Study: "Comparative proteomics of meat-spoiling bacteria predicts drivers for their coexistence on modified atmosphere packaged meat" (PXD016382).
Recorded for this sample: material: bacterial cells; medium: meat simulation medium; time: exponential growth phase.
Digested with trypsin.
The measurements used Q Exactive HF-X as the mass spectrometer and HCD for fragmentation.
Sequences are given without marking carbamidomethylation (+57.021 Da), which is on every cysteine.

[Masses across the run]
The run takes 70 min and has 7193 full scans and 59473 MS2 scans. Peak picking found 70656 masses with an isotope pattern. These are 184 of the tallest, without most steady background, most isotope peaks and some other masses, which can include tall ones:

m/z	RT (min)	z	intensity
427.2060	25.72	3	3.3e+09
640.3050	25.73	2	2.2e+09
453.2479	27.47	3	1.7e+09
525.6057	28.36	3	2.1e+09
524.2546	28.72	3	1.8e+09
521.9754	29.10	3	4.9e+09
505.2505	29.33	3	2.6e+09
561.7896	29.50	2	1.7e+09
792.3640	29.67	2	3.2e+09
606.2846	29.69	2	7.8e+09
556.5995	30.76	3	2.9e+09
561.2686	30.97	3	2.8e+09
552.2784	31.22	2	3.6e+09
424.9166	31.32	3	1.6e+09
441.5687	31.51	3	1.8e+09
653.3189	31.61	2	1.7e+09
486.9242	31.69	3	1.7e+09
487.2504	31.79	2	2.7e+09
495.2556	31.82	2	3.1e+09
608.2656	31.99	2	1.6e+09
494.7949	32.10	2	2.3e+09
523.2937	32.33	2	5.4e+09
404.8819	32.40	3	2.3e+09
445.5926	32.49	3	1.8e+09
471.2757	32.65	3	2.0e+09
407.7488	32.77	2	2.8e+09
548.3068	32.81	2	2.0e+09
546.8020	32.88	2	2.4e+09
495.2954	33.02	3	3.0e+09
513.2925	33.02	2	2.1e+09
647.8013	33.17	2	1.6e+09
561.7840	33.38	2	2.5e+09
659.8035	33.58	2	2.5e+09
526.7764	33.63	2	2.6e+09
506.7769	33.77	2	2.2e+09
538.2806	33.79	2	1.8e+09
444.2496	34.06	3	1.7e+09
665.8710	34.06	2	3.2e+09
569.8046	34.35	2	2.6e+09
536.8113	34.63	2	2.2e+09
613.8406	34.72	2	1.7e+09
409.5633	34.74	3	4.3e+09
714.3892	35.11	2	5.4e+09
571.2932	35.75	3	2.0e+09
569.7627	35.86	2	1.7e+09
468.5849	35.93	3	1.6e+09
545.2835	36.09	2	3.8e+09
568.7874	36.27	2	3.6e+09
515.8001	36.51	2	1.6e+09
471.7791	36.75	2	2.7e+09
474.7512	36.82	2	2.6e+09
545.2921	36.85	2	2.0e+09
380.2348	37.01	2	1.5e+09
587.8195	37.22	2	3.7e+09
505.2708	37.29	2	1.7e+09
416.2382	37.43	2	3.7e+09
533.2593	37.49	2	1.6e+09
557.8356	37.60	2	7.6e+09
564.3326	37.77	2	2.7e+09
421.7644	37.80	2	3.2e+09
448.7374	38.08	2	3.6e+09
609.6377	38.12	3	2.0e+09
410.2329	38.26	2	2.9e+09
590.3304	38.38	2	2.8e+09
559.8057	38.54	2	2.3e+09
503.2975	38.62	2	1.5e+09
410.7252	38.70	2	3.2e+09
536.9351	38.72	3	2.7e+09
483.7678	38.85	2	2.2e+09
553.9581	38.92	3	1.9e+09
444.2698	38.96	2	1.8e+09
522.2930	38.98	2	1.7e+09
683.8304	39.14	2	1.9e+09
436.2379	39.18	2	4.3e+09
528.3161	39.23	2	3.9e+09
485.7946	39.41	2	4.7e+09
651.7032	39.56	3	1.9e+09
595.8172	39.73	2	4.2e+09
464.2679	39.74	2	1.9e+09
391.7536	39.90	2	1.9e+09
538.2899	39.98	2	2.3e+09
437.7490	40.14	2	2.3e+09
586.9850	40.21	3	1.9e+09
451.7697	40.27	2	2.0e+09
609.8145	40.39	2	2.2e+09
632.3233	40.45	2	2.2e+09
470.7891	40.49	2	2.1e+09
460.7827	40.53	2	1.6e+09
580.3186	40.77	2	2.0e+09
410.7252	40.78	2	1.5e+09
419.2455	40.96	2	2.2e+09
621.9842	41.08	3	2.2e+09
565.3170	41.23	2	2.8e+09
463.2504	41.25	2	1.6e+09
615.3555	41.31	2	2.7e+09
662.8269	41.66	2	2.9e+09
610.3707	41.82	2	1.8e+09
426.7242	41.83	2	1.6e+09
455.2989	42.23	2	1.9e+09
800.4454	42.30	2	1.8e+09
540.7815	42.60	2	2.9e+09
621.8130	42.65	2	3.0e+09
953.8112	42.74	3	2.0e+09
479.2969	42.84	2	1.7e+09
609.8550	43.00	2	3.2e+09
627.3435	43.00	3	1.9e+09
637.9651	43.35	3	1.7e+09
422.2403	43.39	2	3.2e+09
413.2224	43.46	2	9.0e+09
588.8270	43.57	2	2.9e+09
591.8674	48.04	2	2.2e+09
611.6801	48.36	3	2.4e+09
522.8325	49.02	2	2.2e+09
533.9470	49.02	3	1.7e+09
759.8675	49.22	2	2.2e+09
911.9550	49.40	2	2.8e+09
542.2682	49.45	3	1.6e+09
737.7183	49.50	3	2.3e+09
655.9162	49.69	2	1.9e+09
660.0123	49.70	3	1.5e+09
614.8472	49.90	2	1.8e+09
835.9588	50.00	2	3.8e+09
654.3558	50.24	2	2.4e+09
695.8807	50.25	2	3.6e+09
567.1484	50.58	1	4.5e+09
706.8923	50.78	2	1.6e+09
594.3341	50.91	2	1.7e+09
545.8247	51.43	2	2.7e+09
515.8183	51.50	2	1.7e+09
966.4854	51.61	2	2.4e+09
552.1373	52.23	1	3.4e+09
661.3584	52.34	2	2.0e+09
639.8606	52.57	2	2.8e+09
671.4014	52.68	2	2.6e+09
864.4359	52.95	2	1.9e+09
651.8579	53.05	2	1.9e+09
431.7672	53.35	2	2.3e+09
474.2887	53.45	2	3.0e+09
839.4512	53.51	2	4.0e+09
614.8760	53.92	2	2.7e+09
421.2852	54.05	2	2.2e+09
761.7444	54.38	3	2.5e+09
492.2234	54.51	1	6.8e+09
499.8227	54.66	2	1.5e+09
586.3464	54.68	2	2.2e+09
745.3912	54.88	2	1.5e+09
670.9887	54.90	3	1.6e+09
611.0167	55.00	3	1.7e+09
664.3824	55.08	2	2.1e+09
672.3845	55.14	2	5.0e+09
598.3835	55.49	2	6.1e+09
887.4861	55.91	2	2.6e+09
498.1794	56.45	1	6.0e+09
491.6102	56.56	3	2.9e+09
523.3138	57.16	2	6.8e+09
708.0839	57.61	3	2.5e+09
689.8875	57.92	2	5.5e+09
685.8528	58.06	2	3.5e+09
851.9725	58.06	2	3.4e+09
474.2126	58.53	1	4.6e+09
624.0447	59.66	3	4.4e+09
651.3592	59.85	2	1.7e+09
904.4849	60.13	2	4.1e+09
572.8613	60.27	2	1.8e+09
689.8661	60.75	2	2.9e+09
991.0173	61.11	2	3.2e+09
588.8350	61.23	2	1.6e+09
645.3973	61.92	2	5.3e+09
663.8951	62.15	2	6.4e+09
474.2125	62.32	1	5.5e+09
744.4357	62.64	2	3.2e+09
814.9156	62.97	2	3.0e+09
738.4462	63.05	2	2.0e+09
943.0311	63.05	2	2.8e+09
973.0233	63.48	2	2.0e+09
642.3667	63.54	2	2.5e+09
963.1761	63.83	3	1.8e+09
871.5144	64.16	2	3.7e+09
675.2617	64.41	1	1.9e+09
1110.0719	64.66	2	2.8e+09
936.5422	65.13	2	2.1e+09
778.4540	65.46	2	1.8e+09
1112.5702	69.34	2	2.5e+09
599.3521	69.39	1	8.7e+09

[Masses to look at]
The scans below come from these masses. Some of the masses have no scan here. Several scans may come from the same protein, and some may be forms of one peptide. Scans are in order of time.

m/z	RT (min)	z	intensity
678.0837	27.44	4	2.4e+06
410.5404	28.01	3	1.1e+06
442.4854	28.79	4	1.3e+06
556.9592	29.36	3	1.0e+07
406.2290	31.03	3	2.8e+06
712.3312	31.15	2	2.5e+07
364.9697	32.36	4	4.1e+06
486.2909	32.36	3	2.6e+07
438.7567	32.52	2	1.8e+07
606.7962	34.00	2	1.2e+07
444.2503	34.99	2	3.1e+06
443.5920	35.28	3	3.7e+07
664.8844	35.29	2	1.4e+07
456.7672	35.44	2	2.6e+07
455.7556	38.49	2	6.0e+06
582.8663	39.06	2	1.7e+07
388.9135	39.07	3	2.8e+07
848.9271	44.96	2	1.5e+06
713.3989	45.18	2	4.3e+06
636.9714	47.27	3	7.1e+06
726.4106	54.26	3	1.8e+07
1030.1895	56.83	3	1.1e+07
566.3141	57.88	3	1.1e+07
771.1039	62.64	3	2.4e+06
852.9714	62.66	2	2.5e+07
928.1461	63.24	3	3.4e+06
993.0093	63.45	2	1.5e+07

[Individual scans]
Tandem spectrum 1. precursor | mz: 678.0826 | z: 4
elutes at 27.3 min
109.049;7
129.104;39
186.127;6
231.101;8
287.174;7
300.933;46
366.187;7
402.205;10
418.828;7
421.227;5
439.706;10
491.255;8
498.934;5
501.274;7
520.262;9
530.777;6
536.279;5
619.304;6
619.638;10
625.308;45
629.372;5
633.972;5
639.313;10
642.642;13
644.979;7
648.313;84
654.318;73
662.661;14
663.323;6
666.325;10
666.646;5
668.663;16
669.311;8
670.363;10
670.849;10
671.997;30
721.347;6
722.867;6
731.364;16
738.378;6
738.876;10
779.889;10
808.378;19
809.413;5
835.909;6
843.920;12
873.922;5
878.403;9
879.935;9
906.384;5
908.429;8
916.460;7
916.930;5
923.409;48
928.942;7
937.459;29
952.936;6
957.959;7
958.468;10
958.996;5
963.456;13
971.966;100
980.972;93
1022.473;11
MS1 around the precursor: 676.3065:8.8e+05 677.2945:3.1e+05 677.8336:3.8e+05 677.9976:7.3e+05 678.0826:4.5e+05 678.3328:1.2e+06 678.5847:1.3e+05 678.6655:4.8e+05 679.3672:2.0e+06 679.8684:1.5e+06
Fragment ions: no assignments
Assignment: unassigned

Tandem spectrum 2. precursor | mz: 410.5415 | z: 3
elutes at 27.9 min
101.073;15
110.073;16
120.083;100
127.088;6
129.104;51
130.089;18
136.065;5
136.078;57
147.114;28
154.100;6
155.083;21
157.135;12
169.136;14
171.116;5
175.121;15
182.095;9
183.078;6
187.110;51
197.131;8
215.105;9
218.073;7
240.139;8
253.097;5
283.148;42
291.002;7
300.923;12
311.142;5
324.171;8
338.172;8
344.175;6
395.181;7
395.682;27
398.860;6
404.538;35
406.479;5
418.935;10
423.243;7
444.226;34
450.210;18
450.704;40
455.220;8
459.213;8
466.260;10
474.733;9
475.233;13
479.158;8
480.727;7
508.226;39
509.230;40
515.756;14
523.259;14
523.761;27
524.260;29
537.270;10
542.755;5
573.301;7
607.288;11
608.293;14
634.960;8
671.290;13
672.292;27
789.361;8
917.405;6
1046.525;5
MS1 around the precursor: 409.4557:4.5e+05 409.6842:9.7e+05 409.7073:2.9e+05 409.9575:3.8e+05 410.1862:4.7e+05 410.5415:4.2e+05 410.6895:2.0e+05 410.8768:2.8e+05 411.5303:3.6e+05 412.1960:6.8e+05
Fragment ions: 101.073 -> a1, 110.073 -> Imm-H, 120.083 -> Imm-F, 129.104 -> y1-H2O, 130.089 -> y1-NH3, 147.114 -> y1, 182.095 -> b2-H2O, 183.078 -> b2-NH3, 338.172 -> b6-H2O^2, 344.175 -> y8^3, 395.181 -> y6^2, 395.682 -> b7-H2O^2, 404.538 -> precursor-H2O^3, 423.243 -> b4-H2O, 450.210 -> y7-H2O^2, 450.704 -> y7-NH3^2, 459.213 -> y7^2, 515.756 -> y8^2, 537.270 -> y4, 542.755 -> y9-NH3^2, 789.361 -> y6, 917.405 -> y7
Assignment: QAIQDHDFQK - very strong
Protein: diphosphomevalonate decarboxylase (mvaD, A0A2R8A3M6)

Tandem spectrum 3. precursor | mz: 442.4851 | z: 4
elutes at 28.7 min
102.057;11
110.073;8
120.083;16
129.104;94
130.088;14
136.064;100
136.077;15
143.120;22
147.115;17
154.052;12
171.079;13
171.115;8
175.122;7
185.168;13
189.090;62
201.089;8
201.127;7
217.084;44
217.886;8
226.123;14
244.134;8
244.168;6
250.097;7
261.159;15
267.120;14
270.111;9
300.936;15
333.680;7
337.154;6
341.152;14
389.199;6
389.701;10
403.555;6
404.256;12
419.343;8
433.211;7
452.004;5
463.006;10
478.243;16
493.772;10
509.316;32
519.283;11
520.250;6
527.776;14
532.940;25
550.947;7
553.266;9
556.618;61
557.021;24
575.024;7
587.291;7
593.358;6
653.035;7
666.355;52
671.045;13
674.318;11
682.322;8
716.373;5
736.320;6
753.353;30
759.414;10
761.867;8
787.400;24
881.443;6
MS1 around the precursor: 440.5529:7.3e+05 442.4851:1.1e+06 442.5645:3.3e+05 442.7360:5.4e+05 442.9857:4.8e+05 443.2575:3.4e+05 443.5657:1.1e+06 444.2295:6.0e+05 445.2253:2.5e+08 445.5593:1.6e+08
Fragment ions: 102.057 -> Imm-E, 129.104 -> y1-H2O, 130.088 -> y1-NH3, 136.077 -> Imm-Y, 143.120 -> a2, 147.115 -> y1, 171.115 -> b2, 244.134 -> y2-NH3, 261.159 -> y2, 532.940 -> y13^3, 553.266 -> y4, 556.618 -> y14^3, 682.322 -> y5, 736.320 -> y6-NH3, 753.353 -> y6, 881.443 -> y7
Assignment: VAERTESLKAEYENK - strong
Protein: Lipopolysaccharide assembly protein LapA domain-containing protein (MX635_06045, A0AAW8RBQ4)

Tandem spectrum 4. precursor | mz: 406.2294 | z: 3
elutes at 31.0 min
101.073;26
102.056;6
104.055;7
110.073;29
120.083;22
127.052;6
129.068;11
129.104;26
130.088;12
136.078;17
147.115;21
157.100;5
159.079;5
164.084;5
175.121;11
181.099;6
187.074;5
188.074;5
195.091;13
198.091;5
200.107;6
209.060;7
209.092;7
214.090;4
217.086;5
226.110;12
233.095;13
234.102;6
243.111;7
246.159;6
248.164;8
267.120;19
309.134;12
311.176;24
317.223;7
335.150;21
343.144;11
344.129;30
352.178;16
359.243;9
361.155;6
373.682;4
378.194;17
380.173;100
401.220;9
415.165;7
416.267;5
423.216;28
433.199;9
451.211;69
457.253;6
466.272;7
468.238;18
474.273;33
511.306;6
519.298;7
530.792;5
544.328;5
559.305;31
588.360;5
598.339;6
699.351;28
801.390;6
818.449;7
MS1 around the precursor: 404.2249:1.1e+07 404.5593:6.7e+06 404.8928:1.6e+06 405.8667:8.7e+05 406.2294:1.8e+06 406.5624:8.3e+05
Fragment ions: 102.056 -> Imm-E, 129.104 -> a2, 130.088 -> y1-NH3, 147.115 -> y1, 157.100 -> b2, 317.223 -> y3, 466.272 -> y8^2, 530.792 -> y9^2, 559.305 -> y10^2, 588.360 -> y5, 818.449 -> y7
Assignment: VGEITERN(deam)GLK - strong
Protein: diphosphomevalonate decarboxylase (mvaD, A0A2R8A3M6)

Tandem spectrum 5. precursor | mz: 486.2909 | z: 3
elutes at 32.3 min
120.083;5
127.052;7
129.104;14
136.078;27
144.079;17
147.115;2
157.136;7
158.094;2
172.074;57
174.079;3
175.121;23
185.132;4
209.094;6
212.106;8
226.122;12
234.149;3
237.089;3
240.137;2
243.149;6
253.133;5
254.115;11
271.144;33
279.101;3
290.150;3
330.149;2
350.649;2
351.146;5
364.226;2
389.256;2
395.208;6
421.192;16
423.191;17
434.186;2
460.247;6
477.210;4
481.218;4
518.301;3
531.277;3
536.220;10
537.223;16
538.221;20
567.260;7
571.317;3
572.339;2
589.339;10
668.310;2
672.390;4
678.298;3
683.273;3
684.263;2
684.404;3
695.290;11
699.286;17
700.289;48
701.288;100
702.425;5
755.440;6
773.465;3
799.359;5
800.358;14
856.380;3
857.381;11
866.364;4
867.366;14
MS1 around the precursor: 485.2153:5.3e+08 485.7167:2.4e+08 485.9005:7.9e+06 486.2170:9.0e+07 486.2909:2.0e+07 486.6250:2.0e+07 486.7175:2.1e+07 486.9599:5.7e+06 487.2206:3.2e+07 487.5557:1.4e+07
Fragment ions: 129.104 -> y1-H2O, 147.115 -> y1, 157.136 -> a2, 185.132 -> b2, 389.256 -> y3, 518.301 -> y4, 571.317 -> b5, 589.339 -> y5, 672.390 -> y12^2, 684.404 -> b6, 702.425 -> y6, 755.440 -> b7, 773.465 -> y7
Assignment: LAEKEIALAENKK - strong
Protein: Lipopolysaccharide assembly protein LapA domain-containing protein (MX635_06045, A0AAW8RBQ4)
Probably mixed in: NGVYDMDR, charge 2, m/z 485.21; its peaks: 172.074 -> b2, 175.121 -> y1, 271.144 -> b3, 290.150 -> y2, 421.192 -> y3, 536.220 -> y4, 699.286 -> y5

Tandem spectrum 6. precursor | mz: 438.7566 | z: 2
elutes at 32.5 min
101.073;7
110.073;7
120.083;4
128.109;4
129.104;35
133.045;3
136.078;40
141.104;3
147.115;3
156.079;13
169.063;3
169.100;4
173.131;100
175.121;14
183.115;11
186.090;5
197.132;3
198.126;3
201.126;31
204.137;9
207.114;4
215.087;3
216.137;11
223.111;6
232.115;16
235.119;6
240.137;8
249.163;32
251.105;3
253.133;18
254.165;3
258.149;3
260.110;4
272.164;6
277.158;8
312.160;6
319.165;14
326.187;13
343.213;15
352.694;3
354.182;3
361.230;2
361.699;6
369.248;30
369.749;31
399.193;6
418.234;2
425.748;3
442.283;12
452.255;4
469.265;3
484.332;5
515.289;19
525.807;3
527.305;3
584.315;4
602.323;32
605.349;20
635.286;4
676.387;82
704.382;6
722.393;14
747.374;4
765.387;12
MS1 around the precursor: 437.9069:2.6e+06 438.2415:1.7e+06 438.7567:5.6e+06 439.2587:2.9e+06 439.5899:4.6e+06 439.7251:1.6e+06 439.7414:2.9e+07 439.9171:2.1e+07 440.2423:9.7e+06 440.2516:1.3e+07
Fragment ions: 136.078 -> Imm-Y, 141.104 -> internal PA-CO, 169.100 -> internal PA, 173.131 -> a2, 175.121 -> y1, 183.115 -> b2-H2O, 197.132 -> internal VP, 201.126 -> b2, 272.164 -> b3, 326.187 -> y3-NH3, 343.213 -> y3, 442.283 -> y4, 605.349 -> y5, 676.387 -> y6
Assignment: TVAYVPAR - very strong
Protein: Reactive intermediate/imine deaminase (CKN69_06520, A0A7Z8D192)

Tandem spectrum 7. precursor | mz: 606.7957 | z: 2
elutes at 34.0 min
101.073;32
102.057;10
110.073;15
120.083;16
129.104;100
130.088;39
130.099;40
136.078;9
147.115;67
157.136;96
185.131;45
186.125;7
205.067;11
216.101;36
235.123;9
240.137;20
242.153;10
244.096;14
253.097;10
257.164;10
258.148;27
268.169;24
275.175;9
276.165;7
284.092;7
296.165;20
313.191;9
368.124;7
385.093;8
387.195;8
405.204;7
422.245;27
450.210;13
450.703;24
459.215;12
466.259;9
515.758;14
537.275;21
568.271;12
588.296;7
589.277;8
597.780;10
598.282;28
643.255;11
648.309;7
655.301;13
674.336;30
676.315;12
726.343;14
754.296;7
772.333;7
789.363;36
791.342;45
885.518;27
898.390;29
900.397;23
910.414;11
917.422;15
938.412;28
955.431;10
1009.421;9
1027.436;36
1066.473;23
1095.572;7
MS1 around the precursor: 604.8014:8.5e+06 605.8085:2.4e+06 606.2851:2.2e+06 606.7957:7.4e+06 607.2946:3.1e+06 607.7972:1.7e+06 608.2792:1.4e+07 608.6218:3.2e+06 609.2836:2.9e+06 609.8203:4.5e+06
Compared with scan 2, the neutral mass is about 17.03 Da lighter. Recurring here: scan 2's y1, y4, y6, y7, y7^2 and y8^2.
Fragment ions: 101.073 -> Imm-Q, 110.073 -> Imm-H, 120.083 -> Imm-F, 129.104 -> y1-H2O, 130.088 -> y1-NH3, 147.115 -> y1, 216.101 -> internal QD-CO, 242.153 -> internal IQ, 244.096 -> internal QD, 253.097 -> internal DH, 257.164 -> y2-H2O, 258.148 -> y2-NH3, 268.169 -> a3, 275.175 -> y2, 296.165 -> b3, 313.191 -> internal AIQ, 368.124 -> internal DHD, 422.245 -> y3, 450.210 -> y7-H2O^2, 450.703 -> y7-NH3^2, 459.215 -> y7^2, 515.758 -> y8^2, 537.275 -> y4, 598.282 -> precursor-NH3^2, 674.336 -> y5, 676.315 -> b6, 772.333 -> y6-NH3, 789.363 -> y6, 791.342 -> b7, 900.397 -> y7-NH3, 910.414 -> a8, 917.422 -> y7, 938.412 -> b8, 1066.473 -> b9
Assignment: (pyro)-QAIQDHDFQK - very strong
Protein: diphosphomevalonate decarboxylase (mvaD, A0A2R8A3M6)
Probably mixed in: ALEGDASYEEK, charge 2, m/z 606.28; its peaks: 185.131 -> b2, 405.204 -> y3, 568.271 -> y4, 655.301 -> y5, 726.343 -> y6, 898.390 -> y8, 1027.436 -> y9

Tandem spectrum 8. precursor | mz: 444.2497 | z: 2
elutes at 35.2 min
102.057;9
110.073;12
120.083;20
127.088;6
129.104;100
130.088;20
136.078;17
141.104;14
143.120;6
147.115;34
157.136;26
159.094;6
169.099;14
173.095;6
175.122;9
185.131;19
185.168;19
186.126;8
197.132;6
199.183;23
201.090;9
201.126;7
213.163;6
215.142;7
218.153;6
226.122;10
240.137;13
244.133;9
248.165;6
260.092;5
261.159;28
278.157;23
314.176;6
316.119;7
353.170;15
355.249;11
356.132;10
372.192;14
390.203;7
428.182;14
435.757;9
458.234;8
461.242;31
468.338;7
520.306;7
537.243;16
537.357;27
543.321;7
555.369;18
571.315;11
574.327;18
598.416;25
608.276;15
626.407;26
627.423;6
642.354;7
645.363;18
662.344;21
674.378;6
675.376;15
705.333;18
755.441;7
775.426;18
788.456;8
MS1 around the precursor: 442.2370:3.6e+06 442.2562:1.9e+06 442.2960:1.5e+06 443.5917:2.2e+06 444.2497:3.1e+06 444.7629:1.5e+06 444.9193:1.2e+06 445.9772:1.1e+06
Fragment ions: 102.057 -> a1, 129.104 -> y1-H2O, 130.088 -> y1-NH3, 147.115 -> y1, 215.142 -> a2, 244.133 -> y2-NH3, 261.159 -> y2, 314.176 -> b3, 372.192 -> y3-H2O, 390.203 -> y3, 461.242 -> y4, 574.327 -> y5, 645.363 -> y6
Assignment: EIALAENK - very strong
Protein: Lipopolysaccharide assembly protein LapA domain-containing protein (MX635_06045, A0AAW8RBQ4)

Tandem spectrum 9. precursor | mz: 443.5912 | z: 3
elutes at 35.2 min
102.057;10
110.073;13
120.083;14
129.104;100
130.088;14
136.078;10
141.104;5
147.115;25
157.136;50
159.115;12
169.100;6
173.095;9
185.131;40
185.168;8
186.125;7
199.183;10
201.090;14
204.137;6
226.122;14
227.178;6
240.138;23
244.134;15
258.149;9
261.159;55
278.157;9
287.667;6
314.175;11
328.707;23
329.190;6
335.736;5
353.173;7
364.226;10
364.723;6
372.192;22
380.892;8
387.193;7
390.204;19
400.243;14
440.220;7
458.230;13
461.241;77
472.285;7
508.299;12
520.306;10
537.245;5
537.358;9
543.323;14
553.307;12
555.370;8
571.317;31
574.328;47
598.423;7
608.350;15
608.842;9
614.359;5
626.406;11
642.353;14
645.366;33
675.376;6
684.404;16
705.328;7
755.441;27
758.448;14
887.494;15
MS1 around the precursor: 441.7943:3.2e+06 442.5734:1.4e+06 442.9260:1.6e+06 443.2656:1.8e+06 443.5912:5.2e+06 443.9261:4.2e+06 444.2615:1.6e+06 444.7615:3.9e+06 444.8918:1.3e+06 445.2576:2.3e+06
Relative to scan 5, the neutral mass is about 128.10 Da lighter. The peaks in common include scan 5's b2, b5, b6, b7 and y1. Moved by the same mass: that scan's y3 to 261.159 (y2 here), y4 to 390.204 (y3 here), y5 to 461.241 (y4 here), y6 to 574.328 (y5 here), y7 to 645.366 (y6 here).
Fragment ions: 102.057 -> Imm-E, 129.104 -> y1-H2O, 130.088 -> y1-NH3, 147.115 -> y1, 157.136 -> a2, 173.095 -> internal AE-CO, 185.131 -> b2, 201.090 -> internal AE, 240.138 -> internal EK-H2O, 244.134 -> y2-NH3, 258.149 -> internal EK, 261.159 -> y2, 287.667 -> y5^2, 314.175 -> b3, 372.192 -> y3-H2O, 387.193 -> internal EKE, 390.204 -> y3, 458.230 -> internal AEKE, 461.241 -> y4, 508.299 -> y9^2, 543.323 -> a5, 553.307 -> b5-H2O, 571.317 -> b5, 574.328 -> y5, 645.366 -> y6, 684.404 -> b6, 755.441 -> b7, 758.448 -> y7, 887.494 -> y8
Assignment: LAEKEIALAENK - very strong
Protein: Lipopolysaccharide assembly protein LapA domain-containing protein (MX635_06045, A0AAW8RBQ4)

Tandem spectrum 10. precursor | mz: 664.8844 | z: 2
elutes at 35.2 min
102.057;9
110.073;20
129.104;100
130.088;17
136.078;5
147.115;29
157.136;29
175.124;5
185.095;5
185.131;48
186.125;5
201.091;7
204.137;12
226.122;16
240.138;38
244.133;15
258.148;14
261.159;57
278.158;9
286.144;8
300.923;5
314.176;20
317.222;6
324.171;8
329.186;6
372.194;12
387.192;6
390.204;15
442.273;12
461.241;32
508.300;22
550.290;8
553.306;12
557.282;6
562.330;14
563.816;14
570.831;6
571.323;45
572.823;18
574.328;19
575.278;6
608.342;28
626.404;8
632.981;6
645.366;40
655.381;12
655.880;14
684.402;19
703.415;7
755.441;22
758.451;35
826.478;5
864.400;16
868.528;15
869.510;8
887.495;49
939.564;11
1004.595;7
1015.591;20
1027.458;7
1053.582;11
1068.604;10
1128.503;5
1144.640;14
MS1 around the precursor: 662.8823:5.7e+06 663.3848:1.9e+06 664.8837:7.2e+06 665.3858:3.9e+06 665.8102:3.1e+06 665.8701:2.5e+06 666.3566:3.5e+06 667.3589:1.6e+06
Same neutral mass as scan 9, at another charge and at about the same time. Shared peaks include that scan's y2, y3, y4, y5, y6, y7, y8 and y9^2.
Fragment ions: 102.057 -> Imm-E, 129.104 -> y1-H2O, 130.088 -> y1-NH3, 147.115 -> y1, 157.136 -> a2, 185.131 -> b2, 201.091 -> internal AE, 240.138 -> internal EK-H2O, 244.133 -> y2-NH3, 258.148 -> internal EK, 261.159 -> y2, 314.176 -> b3, 329.186 -> internal AEK, 372.194 -> y3-H2O, 387.192 -> internal EKE, 390.204 -> y3, 442.273 -> b4, 461.241 -> y4, 508.300 -> y9^2, 553.306 -> b5-H2O, 563.816 -> y10-H2O^2, 571.323 -> b5, 572.823 -> y10^2, 574.328 -> y5, 608.342 -> y11^2, 645.366 -> y6, 655.880 -> precursor-H2O^2, 684.402 -> b6, 755.441 -> b7, 758.451 -> y7, 868.528 -> b8, 887.495 -> y8, 939.564 -> b9, 1015.591 -> y9, 1068.604 -> b10, 1144.640 -> y10
Assignment: LAEKEIALAENK - very strong
Protein: Lipopolysaccharide assembly protein LapA domain-containing protein (MX635_06045, A0AAW8RBQ4)

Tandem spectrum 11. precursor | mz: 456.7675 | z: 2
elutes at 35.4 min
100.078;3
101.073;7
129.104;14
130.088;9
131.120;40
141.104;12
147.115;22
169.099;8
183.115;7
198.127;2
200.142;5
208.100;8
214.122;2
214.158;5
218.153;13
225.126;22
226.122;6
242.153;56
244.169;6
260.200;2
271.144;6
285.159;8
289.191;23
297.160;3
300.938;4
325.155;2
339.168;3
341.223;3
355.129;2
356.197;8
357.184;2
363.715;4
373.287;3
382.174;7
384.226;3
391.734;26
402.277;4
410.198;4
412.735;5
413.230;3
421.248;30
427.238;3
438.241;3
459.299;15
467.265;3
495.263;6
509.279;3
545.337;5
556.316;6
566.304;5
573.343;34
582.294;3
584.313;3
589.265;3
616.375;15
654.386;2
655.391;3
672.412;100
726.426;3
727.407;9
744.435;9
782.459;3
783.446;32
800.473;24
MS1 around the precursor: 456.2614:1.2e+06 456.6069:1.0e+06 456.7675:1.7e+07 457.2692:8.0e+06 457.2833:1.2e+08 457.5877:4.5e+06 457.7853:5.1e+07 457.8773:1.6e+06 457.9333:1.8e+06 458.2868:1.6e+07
Fragment ions: 101.073 -> Imm-Q, 129.104 -> y1-H2O, 130.088 -> y1-NH3, 141.104 -> a2, 147.115 -> y1, 169.099 -> b2, 260.200 -> y2, 297.160 -> b3, 357.184 -> internal AGDL, 363.715 -> y7-H2O^2, 373.287 -> y3, 412.735 -> y8-NH3^2, 421.248 -> y8^2, 545.337 -> y5, 582.294 -> internal PQAGDL, 616.375 -> y6, 726.426 -> y7-H2O, 727.407 -> y7-NH3, 744.435 -> y7
Assignment: APQAGDLIK - very strong
Protein: Reactive intermediate/imine deaminase (CKN69_06520, A0A7Z8D192)

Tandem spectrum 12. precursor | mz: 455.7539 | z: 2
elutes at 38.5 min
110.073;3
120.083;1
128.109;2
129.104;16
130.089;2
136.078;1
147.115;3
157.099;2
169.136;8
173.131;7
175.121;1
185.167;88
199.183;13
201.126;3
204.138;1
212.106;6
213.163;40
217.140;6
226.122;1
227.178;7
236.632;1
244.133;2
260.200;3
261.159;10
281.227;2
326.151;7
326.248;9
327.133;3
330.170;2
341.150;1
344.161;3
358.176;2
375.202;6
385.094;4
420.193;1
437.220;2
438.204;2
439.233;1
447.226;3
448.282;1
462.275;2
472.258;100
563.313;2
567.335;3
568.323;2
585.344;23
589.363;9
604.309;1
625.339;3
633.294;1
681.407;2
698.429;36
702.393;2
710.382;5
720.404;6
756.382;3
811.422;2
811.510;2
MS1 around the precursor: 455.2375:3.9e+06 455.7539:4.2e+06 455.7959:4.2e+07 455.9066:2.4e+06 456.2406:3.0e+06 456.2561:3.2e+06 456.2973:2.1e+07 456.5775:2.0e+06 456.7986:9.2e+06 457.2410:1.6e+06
Fragment ions: 120.083 -> Imm-F, 129.104 -> y1-H2O, 130.089 -> y1-NH3, 147.115 -> y1, 173.131 -> a2, 201.126 -> b2, 260.200 -> y2, 448.282 -> y4, 563.313 -> y5, 633.294 -> b6-H2O, 710.382 -> y6, 811.422 -> y7
Assignment: VTFDSTLK - strong
Protein: diphosphomevalonate decarboxylase (mvaD, A0A2R8A3M6)
Probably mixed in: VIILPNNK, charge 2, m/z 455.80; its peaks: 213.163 -> b2, 261.159 -> y2, 326.248 -> b3, 375.202 -> y3, 472.258 -> y4, 585.344 -> y5, 698.429 -> y6, 811.510 -> y7

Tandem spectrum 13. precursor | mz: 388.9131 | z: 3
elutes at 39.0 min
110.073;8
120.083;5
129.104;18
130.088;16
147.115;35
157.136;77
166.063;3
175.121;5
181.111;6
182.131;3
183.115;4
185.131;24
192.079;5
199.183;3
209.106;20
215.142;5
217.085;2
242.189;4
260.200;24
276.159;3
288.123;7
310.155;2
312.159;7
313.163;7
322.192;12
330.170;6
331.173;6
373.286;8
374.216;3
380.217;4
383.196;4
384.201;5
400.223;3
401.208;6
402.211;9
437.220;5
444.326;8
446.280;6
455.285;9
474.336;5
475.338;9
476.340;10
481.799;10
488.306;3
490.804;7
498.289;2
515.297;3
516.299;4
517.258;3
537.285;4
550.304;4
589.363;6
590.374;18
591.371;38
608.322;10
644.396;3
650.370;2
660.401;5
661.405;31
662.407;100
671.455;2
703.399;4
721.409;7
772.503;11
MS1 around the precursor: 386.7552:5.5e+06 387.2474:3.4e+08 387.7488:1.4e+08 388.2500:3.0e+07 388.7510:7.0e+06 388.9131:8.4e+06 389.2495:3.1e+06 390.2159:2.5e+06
Fragment ions: 110.073 -> Imm-H, 129.104 -> y1-H2O, 130.088 -> y1-NH3, 147.115 -> y1, 157.136 -> a2, 185.131 -> b2, 242.189 -> y2-H2O, 260.200 -> y2, 310.155 -> internal AHT, 322.192 -> internal IAH, 373.286 -> y3, 400.223 -> internal TNIA, 444.326 -> y4, 446.280 -> y8-H2O^2, 455.285 -> y8^2, 481.799 -> y9-H2O^2, 490.804 -> y9^2, 608.322 -> b6, 671.455 -> y6, 703.399 -> b7-H2O, 721.409 -> b7, 772.503 -> y7
Assignment: AIAHTNIALIK - very strong
Protein: diphosphomevalonate decarboxylase (mvaD, A0A2R8A3M6)

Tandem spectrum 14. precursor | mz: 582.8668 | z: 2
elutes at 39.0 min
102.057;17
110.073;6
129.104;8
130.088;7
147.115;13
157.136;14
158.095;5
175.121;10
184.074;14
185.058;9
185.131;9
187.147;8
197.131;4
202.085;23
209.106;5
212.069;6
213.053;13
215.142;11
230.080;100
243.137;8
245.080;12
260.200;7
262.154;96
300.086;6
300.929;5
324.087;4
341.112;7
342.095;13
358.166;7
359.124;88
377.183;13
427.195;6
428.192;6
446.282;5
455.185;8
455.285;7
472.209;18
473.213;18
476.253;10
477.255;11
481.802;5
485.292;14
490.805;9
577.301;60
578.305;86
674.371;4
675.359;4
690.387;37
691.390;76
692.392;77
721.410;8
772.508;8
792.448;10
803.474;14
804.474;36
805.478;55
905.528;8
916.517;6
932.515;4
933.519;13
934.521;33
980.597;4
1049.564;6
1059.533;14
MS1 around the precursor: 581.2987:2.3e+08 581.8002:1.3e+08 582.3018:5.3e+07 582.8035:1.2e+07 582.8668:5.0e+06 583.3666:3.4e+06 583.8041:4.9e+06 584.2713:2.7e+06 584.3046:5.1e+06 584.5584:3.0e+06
The same neutral mass as scan 13, in a different charge state and at about the same time. Recurring here: that scan's b2, b7, y1, y2, y7, y8^2 and y9^2.
Fragment ions: 110.073 -> Imm-H, 129.104 -> y1-H2O, 130.088 -> y1-NH3, 147.115 -> y1, 157.136 -> a2, 185.131 -> b2, 260.200 -> y2, 446.282 -> y8-H2O^2, 455.285 -> y8^2, 481.802 -> y9-H2O^2, 490.805 -> y9^2, 721.410 -> b7, 772.508 -> y7, 792.448 -> b8, 905.528 -> b9, 980.597 -> y9
Assignment: AIAHTNIALIK - strong
Protein: diphosphomevalonate decarboxylase (mvaD, A0A2R8A3M6)
Probably mixed in: NDELITVDSR, charge 2, m/z 581.30; its peaks: 175.121 -> y1, 230.080 -> b2, 262.154 -> y2, 359.124 -> b3, 377.183 -> y3, 472.209 -> b4, 476.253 -> y4, 577.301 -> y5, 690.387 -> y6, 803.474 -> y7, 932.515 -> y8

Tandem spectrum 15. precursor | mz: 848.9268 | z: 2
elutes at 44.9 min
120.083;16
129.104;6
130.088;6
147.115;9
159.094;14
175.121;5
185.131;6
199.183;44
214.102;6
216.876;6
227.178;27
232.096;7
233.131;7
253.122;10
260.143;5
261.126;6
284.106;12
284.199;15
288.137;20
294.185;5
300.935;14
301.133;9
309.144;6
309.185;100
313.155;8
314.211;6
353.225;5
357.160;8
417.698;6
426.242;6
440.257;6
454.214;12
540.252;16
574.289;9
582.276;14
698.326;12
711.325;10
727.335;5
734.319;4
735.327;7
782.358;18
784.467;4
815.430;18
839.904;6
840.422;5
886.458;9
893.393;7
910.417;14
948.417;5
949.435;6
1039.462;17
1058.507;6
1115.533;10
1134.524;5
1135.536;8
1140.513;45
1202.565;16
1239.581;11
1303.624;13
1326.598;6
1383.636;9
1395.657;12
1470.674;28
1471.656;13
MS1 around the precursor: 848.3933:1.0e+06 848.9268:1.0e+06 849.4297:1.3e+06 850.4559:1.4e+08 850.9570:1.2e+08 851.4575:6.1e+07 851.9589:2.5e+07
Fragment ions: 120.083 -> Imm-F, 129.104 -> y1-H2O, 130.088 -> y1-NH3, 147.115 -> y1, 199.183 -> a2, 227.178 -> b2, 232.096 -> internal SGS, 294.185 -> y2, 314.211 -> b3, 353.225 -> b4-H2O, 440.257 -> b5-H2O, 454.214 -> y3, 582.276 -> y4, 711.325 -> y5, 782.358 -> y6, 893.393 -> y7-NH3, 910.417 -> y7, 1039.462 -> y8, 1140.513 -> y9, 1239.581 -> y10, 1383.636 -> y12, 1470.674 -> y13
Assignment: LLSGSVTEQAEQCFK - very strong
Protein: Reactive intermediate/imine deaminase (CKN69_06520, A0A7Z8D192)
Probably mixed in: WNPYSVDVCPEGGSK, charge 2, m/z 847.89; its peaks: 301.133 -> b2, 574.289 -> y6, 734.319 -> y7, 948.417 -> y9, 1134.524 -> y11

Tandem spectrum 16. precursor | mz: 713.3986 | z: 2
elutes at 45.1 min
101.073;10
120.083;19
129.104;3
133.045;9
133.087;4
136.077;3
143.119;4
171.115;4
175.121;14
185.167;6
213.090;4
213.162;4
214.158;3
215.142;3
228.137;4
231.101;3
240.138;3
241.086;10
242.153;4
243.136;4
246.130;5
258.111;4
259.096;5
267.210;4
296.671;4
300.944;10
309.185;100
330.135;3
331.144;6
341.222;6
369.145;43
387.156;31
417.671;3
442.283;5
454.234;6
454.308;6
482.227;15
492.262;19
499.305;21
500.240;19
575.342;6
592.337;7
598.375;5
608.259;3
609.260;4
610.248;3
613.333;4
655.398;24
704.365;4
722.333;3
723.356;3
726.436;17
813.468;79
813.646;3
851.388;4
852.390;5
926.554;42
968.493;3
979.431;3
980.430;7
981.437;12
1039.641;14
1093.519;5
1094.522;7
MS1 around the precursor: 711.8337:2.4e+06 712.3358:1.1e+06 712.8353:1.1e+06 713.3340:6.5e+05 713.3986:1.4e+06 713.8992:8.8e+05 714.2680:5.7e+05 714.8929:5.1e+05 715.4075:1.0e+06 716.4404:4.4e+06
Fragment ions: 101.073 -> Imm-Q, 143.119 -> internal GI-CO, 171.115 -> internal GI, 175.121 -> y1, 214.158 -> internal QL-CO, 228.137 -> internal AGV, 231.101 -> a2, 241.086 -> b2-H2O, 242.153 -> internal QL, 258.111 -> internal EQ, 259.096 -> b2, 369.145 -> b3-H2O, 387.156 -> b3, 442.283 -> y4, 482.227 -> b4-H2O, 499.305 -> y5, 500.240 -> b4, 598.375 -> y6, 613.333 -> b5, 655.398 -> y7, 726.436 -> y8, 813.468 -> y9, 926.554 -> y10, 1039.641 -> y11
Assignment: EEQLISAGVGPGIR - very strong
Protein: diphosphomevalonate decarboxylase (mvaD, A0A2R8A3M6)

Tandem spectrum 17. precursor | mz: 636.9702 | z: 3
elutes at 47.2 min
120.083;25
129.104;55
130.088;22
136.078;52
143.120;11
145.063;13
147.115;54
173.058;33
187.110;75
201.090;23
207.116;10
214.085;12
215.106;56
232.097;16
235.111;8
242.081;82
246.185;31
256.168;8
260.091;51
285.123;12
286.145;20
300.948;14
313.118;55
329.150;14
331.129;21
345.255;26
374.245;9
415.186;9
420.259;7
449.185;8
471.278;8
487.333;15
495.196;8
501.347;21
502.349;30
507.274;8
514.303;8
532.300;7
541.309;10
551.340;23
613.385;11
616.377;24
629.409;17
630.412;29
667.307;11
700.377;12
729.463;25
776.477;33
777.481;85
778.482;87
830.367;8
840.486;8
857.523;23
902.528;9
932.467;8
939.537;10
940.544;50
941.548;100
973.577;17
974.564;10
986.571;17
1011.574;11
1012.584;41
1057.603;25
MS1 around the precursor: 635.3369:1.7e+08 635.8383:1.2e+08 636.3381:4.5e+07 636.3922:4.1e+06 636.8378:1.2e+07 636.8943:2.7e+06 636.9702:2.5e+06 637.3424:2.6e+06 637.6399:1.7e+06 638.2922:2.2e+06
Fragment ions: 120.083 -> Imm-F, 129.104 -> y1-H2O, 130.088 -> y1-NH3, 136.078 -> Imm-Y, 147.115 -> y1, 246.185 -> y2, 507.274 -> b5, 514.303 -> y5, 667.307 -> b6, 700.377 -> y7, 830.367 -> b7, 932.467 -> y9
Assignment: HAGLQCYFTMDAGPNVK - strong
Protein: diphosphomevalonate decarboxylase (mvaD, A0A2R8A3M6)

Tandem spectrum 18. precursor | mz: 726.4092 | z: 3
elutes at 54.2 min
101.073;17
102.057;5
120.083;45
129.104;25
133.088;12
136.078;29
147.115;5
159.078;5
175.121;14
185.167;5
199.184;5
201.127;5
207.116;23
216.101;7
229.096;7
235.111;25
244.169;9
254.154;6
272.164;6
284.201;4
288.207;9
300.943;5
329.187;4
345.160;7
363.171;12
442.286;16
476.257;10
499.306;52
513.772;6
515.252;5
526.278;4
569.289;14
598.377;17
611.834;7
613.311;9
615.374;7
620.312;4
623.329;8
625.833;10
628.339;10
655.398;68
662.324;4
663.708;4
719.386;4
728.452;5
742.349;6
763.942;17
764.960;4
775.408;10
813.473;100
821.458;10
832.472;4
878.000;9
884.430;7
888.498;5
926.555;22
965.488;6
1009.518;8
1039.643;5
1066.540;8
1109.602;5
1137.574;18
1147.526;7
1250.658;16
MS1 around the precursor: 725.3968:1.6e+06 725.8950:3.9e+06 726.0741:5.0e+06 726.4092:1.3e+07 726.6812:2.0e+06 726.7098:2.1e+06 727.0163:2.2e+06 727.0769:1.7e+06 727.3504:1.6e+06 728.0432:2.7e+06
Fragment ions: 101.073 -> Imm-Q, 102.057 -> Imm-E, 120.083 -> Imm-F, 159.078 -> internal SA, 175.121 -> y1, 201.127 -> internal IS, 207.116 -> a2, 216.101 -> internal SQ, 235.111 -> b2, 254.154 -> internal VGP, 272.164 -> internal ISA, 288.207 -> y2, 329.187 -> internal SQL, 345.160 -> b3-H2O, 363.171 -> b3, 442.286 -> y4, 476.257 -> b4, 499.306 -> y5, 515.252 -> internal KEEQ, 569.289 -> b9^2, 598.377 -> y6, 623.329 -> b5, 625.833 -> b10^2, 655.398 -> y7, 813.473 -> y9, 926.555 -> y10, 1009.518 -> b8, 1039.643 -> y11, 1137.574 -> b9, 1250.658 -> b10
Assignment: FSQLFKEEQLISAGVGPGIR at M+1 - very strong
Protein: diphosphomevalonate decarboxylase (mvaD, A0A2R8A3M6)

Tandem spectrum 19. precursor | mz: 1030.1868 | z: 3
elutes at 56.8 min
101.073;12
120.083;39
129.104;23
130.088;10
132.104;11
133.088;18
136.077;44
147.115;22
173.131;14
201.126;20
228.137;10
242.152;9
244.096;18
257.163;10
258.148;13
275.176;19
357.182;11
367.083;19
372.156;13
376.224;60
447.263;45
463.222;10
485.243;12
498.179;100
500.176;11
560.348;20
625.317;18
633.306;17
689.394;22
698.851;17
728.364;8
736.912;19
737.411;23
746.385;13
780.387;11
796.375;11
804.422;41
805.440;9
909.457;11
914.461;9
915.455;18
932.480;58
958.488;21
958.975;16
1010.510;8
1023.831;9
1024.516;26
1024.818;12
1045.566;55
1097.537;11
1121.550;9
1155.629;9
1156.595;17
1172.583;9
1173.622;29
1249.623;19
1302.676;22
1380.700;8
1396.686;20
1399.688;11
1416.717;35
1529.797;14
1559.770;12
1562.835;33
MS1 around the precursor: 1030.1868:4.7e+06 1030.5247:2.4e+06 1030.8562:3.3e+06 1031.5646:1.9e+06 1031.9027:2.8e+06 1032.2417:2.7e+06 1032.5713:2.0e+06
Fragment ions: 101.073 -> Imm-Q, 120.083 -> Imm-F, 129.104 -> y1-H2O, 130.088 -> y1-NH3, 136.077 -> Imm-Y, 147.115 -> y1, 173.131 -> a2, 201.126 -> b2, 228.137 -> internal LN, 242.152 -> internal QL, 244.096 -> internal DQ, 257.163 -> y2-H2O, 258.148 -> y2-NH3, 275.176 -> y2, 357.182 -> internal LNE, 372.156 -> internal NEQ, 376.224 -> y3, 447.263 -> y4, 463.222 -> b4, 485.243 -> internal LNEQ, 560.348 -> y5, 625.317 -> b11^2, 689.394 -> y6, 698.851 -> b12^2, 746.385 -> b7-H2O, 780.387 -> b13^2, 804.422 -> y7, 914.461 -> y23^3, 915.455 -> y8-NH3, 932.480 -> y8, 1024.516 -> precursor-NH3^3, 1045.566 -> y9, 1156.595 -> y10-NH3, 1173.622 -> y10, 1249.623 -> b11, 1302.676 -> y11, 1396.686 -> b12, 1399.688 -> y12-NH3, 1416.717 -> y12, 1529.797 -> y13, 1559.770 -> b13
Assignment: VTFDSTLKNDQFYLNEQLQDELATQK - very strong
Protein: diphosphomevalonate decarboxylase (mvaD, A0A2R8A3M6)

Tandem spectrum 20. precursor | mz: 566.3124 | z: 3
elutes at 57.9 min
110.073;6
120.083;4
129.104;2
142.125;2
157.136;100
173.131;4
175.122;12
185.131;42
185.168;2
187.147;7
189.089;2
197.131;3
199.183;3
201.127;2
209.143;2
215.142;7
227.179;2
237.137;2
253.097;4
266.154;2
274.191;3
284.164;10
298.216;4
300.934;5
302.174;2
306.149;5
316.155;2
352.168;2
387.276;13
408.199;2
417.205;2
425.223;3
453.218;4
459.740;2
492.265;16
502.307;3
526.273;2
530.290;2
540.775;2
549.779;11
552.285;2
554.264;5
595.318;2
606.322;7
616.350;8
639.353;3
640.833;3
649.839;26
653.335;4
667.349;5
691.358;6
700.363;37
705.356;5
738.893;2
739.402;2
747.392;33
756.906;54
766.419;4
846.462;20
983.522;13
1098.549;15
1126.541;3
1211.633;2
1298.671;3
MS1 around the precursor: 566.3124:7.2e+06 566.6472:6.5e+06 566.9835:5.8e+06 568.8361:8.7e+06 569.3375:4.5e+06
Fragment ions: 110.073 -> Imm-H, 157.136 -> a2, 173.131 -> internal SI-CO, 175.122 -> y1, 185.131 -> b2, 187.147 -> internal LT-CO, 189.089 -> internal TS, 197.131 -> internal LT-H2O, 199.183 -> internal IL-CO, 201.127 -> internal SI, 209.143 -> internal HV-CO, 215.142 -> internal LT, 227.179 -> internal IL, 237.137 -> internal HV, 253.097 -> internal DH, 274.191 -> y2, 284.164 -> internal LTS-H2O, 298.216 -> b3, 302.174 -> internal LTS, 316.155 -> internal SID, 352.168 -> internal DHV, 387.276 -> y3, 417.205 -> internal TSID, 453.218 -> internal SIDH, 492.265 -> y8^2, 502.307 -> y4, 540.775 -> y9-H2O^2, 549.779 -> y9^2, 606.322 -> y10^2, 616.350 -> y5, 640.833 -> y11-H2O^2, 649.839 -> y11^2, 691.358 -> y12-H2O^2, 700.363 -> y12^2, 747.392 -> y6, 756.906 -> y13^2, 846.462 -> y7, 983.522 -> y8, 1098.549 -> y9, 1211.633 -> y10, 1298.671 -> y11
Assignment: AILTSIDHVMNDIVR - very strong
Protein: Reactive intermediate/imine deaminase (CKN69_06520, A0A7Z8D192)

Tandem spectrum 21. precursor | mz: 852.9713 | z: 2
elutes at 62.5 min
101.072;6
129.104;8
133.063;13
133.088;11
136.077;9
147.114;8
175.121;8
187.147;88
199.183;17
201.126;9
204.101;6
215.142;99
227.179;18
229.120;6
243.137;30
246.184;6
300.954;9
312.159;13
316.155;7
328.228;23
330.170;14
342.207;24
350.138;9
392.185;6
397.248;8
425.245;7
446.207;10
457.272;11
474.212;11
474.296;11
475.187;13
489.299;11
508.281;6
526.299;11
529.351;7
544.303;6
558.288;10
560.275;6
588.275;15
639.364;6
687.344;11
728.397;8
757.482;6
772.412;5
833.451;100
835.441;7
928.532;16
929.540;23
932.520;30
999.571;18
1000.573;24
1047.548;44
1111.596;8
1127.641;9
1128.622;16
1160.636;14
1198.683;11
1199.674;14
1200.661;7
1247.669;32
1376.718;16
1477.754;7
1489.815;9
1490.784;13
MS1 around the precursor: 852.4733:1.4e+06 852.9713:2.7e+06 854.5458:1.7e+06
Fragment ions: 129.104 -> y1-H2O, 147.114 -> y1, 187.147 -> a2, 199.183 -> internal IL-CO, 201.126 -> internal SI, 215.142 -> b2, 227.179 -> internal IL, 229.120 -> internal ID, 243.137 -> internal LE, 246.184 -> y2, 312.159 -> internal DVP, 316.155 -> internal SID, 328.228 -> b3, 330.170 -> internal LES, 425.245 -> internal IDVP, 457.272 -> b4, 474.296 -> y4, 475.187 -> internal PFDD, 526.299 -> b5-H2O, 544.303 -> b5, 588.275 -> internal PFDDI, 687.344 -> internal PFDDIV, 772.412 -> b7, 833.451 -> y7, 932.520 -> y8, 1047.548 -> y9, 1160.636 -> y10, 1247.669 -> y11, 1376.718 -> y12
Assignment: TILESIDVPFDDIVK at M+1 - very strong
Protein: Reactive intermediate/imine deaminase (CKN69_06520, A0A7Z8D192)

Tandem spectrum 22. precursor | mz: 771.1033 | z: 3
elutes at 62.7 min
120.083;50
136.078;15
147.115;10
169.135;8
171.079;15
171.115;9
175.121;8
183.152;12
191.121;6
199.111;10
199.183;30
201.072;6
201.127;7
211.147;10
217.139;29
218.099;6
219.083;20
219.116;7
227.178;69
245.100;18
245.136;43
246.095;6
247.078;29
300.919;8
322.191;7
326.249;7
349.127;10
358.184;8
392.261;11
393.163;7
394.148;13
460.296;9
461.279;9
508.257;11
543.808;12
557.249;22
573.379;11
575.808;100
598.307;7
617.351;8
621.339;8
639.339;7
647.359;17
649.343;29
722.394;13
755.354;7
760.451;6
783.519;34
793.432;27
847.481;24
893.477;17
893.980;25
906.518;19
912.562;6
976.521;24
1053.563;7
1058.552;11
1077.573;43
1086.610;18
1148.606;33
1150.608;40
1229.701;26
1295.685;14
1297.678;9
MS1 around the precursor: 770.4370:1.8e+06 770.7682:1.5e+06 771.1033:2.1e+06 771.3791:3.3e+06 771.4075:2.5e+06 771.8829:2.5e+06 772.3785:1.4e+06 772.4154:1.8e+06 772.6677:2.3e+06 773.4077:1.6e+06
Fragment ions: no assignments
Assignment: unassigned

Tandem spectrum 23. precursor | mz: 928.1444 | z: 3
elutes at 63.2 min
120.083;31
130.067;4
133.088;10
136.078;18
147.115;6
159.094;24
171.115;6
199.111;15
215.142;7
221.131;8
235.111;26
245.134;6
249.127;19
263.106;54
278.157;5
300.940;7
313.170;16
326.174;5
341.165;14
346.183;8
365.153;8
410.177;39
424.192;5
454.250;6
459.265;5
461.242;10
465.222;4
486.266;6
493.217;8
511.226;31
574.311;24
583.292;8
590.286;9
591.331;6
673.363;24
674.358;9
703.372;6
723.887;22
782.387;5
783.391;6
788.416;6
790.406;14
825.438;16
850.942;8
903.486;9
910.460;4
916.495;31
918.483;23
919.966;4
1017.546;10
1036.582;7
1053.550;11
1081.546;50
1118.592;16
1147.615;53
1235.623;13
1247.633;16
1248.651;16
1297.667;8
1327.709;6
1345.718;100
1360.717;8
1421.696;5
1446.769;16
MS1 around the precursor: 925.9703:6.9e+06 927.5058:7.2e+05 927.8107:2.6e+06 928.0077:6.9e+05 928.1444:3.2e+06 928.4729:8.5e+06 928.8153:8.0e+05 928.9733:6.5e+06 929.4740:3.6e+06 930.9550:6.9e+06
Fragment ions: 120.083 -> Imm-F, 136.078 -> Imm-Y, 147.115 -> y1, 159.094 -> Imm-W, 278.157 -> y2, 326.174 -> internal PLD, 341.165 -> internal PGW, 454.250 -> internal PGWL, 465.222 -> internal FYPG, 583.292 -> internal PGWLE, 591.331 -> y5, 674.358 -> b6, 850.942 -> y15^2, 916.495 -> y8, 918.483 -> b8, 1017.546 -> y9, 1053.550 -> a9, 1081.546 -> b9, 1118.592 -> y10, 1235.623 -> b11, 1247.633 -> y11, 1360.717 -> y12, 1421.696 -> b12
Assignment: RTVETSPFYPGWLETTPLDLAEMK at M+1 - very strong
Protein: diphosphomevalonate decarboxylase (mvaD, A0A2R8A3M6)

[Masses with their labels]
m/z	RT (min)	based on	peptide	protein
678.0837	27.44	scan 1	not assigned	-
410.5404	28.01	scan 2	QAIQDHDFQK	mvaD
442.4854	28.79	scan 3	VAERTESLKAEYENK	Lipopolysaccharide assembly protein LapA domain-containing protein (A0AAW8RBQ4)
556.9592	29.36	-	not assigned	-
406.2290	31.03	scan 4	VGEITERN(deam)GLK	mvaD
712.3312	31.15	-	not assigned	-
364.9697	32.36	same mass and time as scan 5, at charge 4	LAEKEIALAENKK	Lipopolysaccharide assembly protein LapA domain-containing protein (A0AAW8RBQ4)
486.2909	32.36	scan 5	LAEKEIALAENKK	Lipopolysaccharide assembly protein LapA domain-containing protein (A0AAW8RBQ4)
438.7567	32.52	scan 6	TVAYVPAR	Reactive intermediate/imine deaminase (A0A7Z8D192)
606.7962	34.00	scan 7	(pyro)-QAIQDHDFQK	mvaD
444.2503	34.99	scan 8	EIALAENK	Lipopolysaccharide assembly protein LapA domain-containing protein (A0AAW8RBQ4)
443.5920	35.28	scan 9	LAEKEIALAENK	Lipopolysaccharide assembly protein LapA domain-containing protein (A0AAW8RBQ4)
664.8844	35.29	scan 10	LAEKEIALAENK	Lipopolysaccharide assembly protein LapA domain-containing protein (A0AAW8RBQ4)
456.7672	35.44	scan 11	APQAGDLIK	Reactive intermediate/imine deaminase (A0A7Z8D192)
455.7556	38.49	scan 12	VTFDSTLK	mvaD
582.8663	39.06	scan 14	AIAHTNIALIK	mvaD
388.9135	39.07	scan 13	AIAHTNIALIK	mvaD
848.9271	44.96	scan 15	LLSGSVTEQAEQCFK	Reactive intermediate/imine deaminase (A0A7Z8D192)
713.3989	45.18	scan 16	EEQLISAGVGPGIR	mvaD
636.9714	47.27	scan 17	HAGLQCYFTMDAGPNVK	mvaD
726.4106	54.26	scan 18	FSQLFKEEQLISAGVGPGIR at M+1	mvaD
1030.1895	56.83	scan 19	VTFDSTLKNDQFYLNEQLQDELATQK	mvaD
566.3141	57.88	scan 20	AILTSIDHVMNDIVR	Reactive intermediate/imine deaminase (A0A7Z8D192)
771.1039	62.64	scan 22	not assigned	-
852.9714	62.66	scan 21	TILESIDVPFDDIVK at M+1	Reactive intermediate/imine deaminase (A0A7Z8D192)
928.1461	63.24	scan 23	RTVETSPFYPGWLETTPLDLAEMK at M+1	mvaD
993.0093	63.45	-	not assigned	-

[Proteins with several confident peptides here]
- Scans 2, 4, 7, 12, 13, 14, 16, 17, 18, 19 and 23: 9 peptides of diphosphomevalonate decarboxylase (mvaD, A0A2R8A3M6). These scans cover residues 7-17, 47-72, 196-240, 271-287 and 302-321 of its 323 residues.
- Scans 3, 5, 8, 9 and 10: 4 peptides of Lipopolysaccharide assembly protein LapA domain-containing protein (MX635_06045, A0AAW8RBQ4). These scans cover residues 85-112 of its 134 residues.
- Scans 6, 11, 15, 20 and 21: 5 peptides of Reactive intermediate/imine deaminase (CKN69_06520, A0A7Z8D192). These scans cover residues 46-60, 64-78, 137-145, 202-216 and 246-253 of its 423 residues.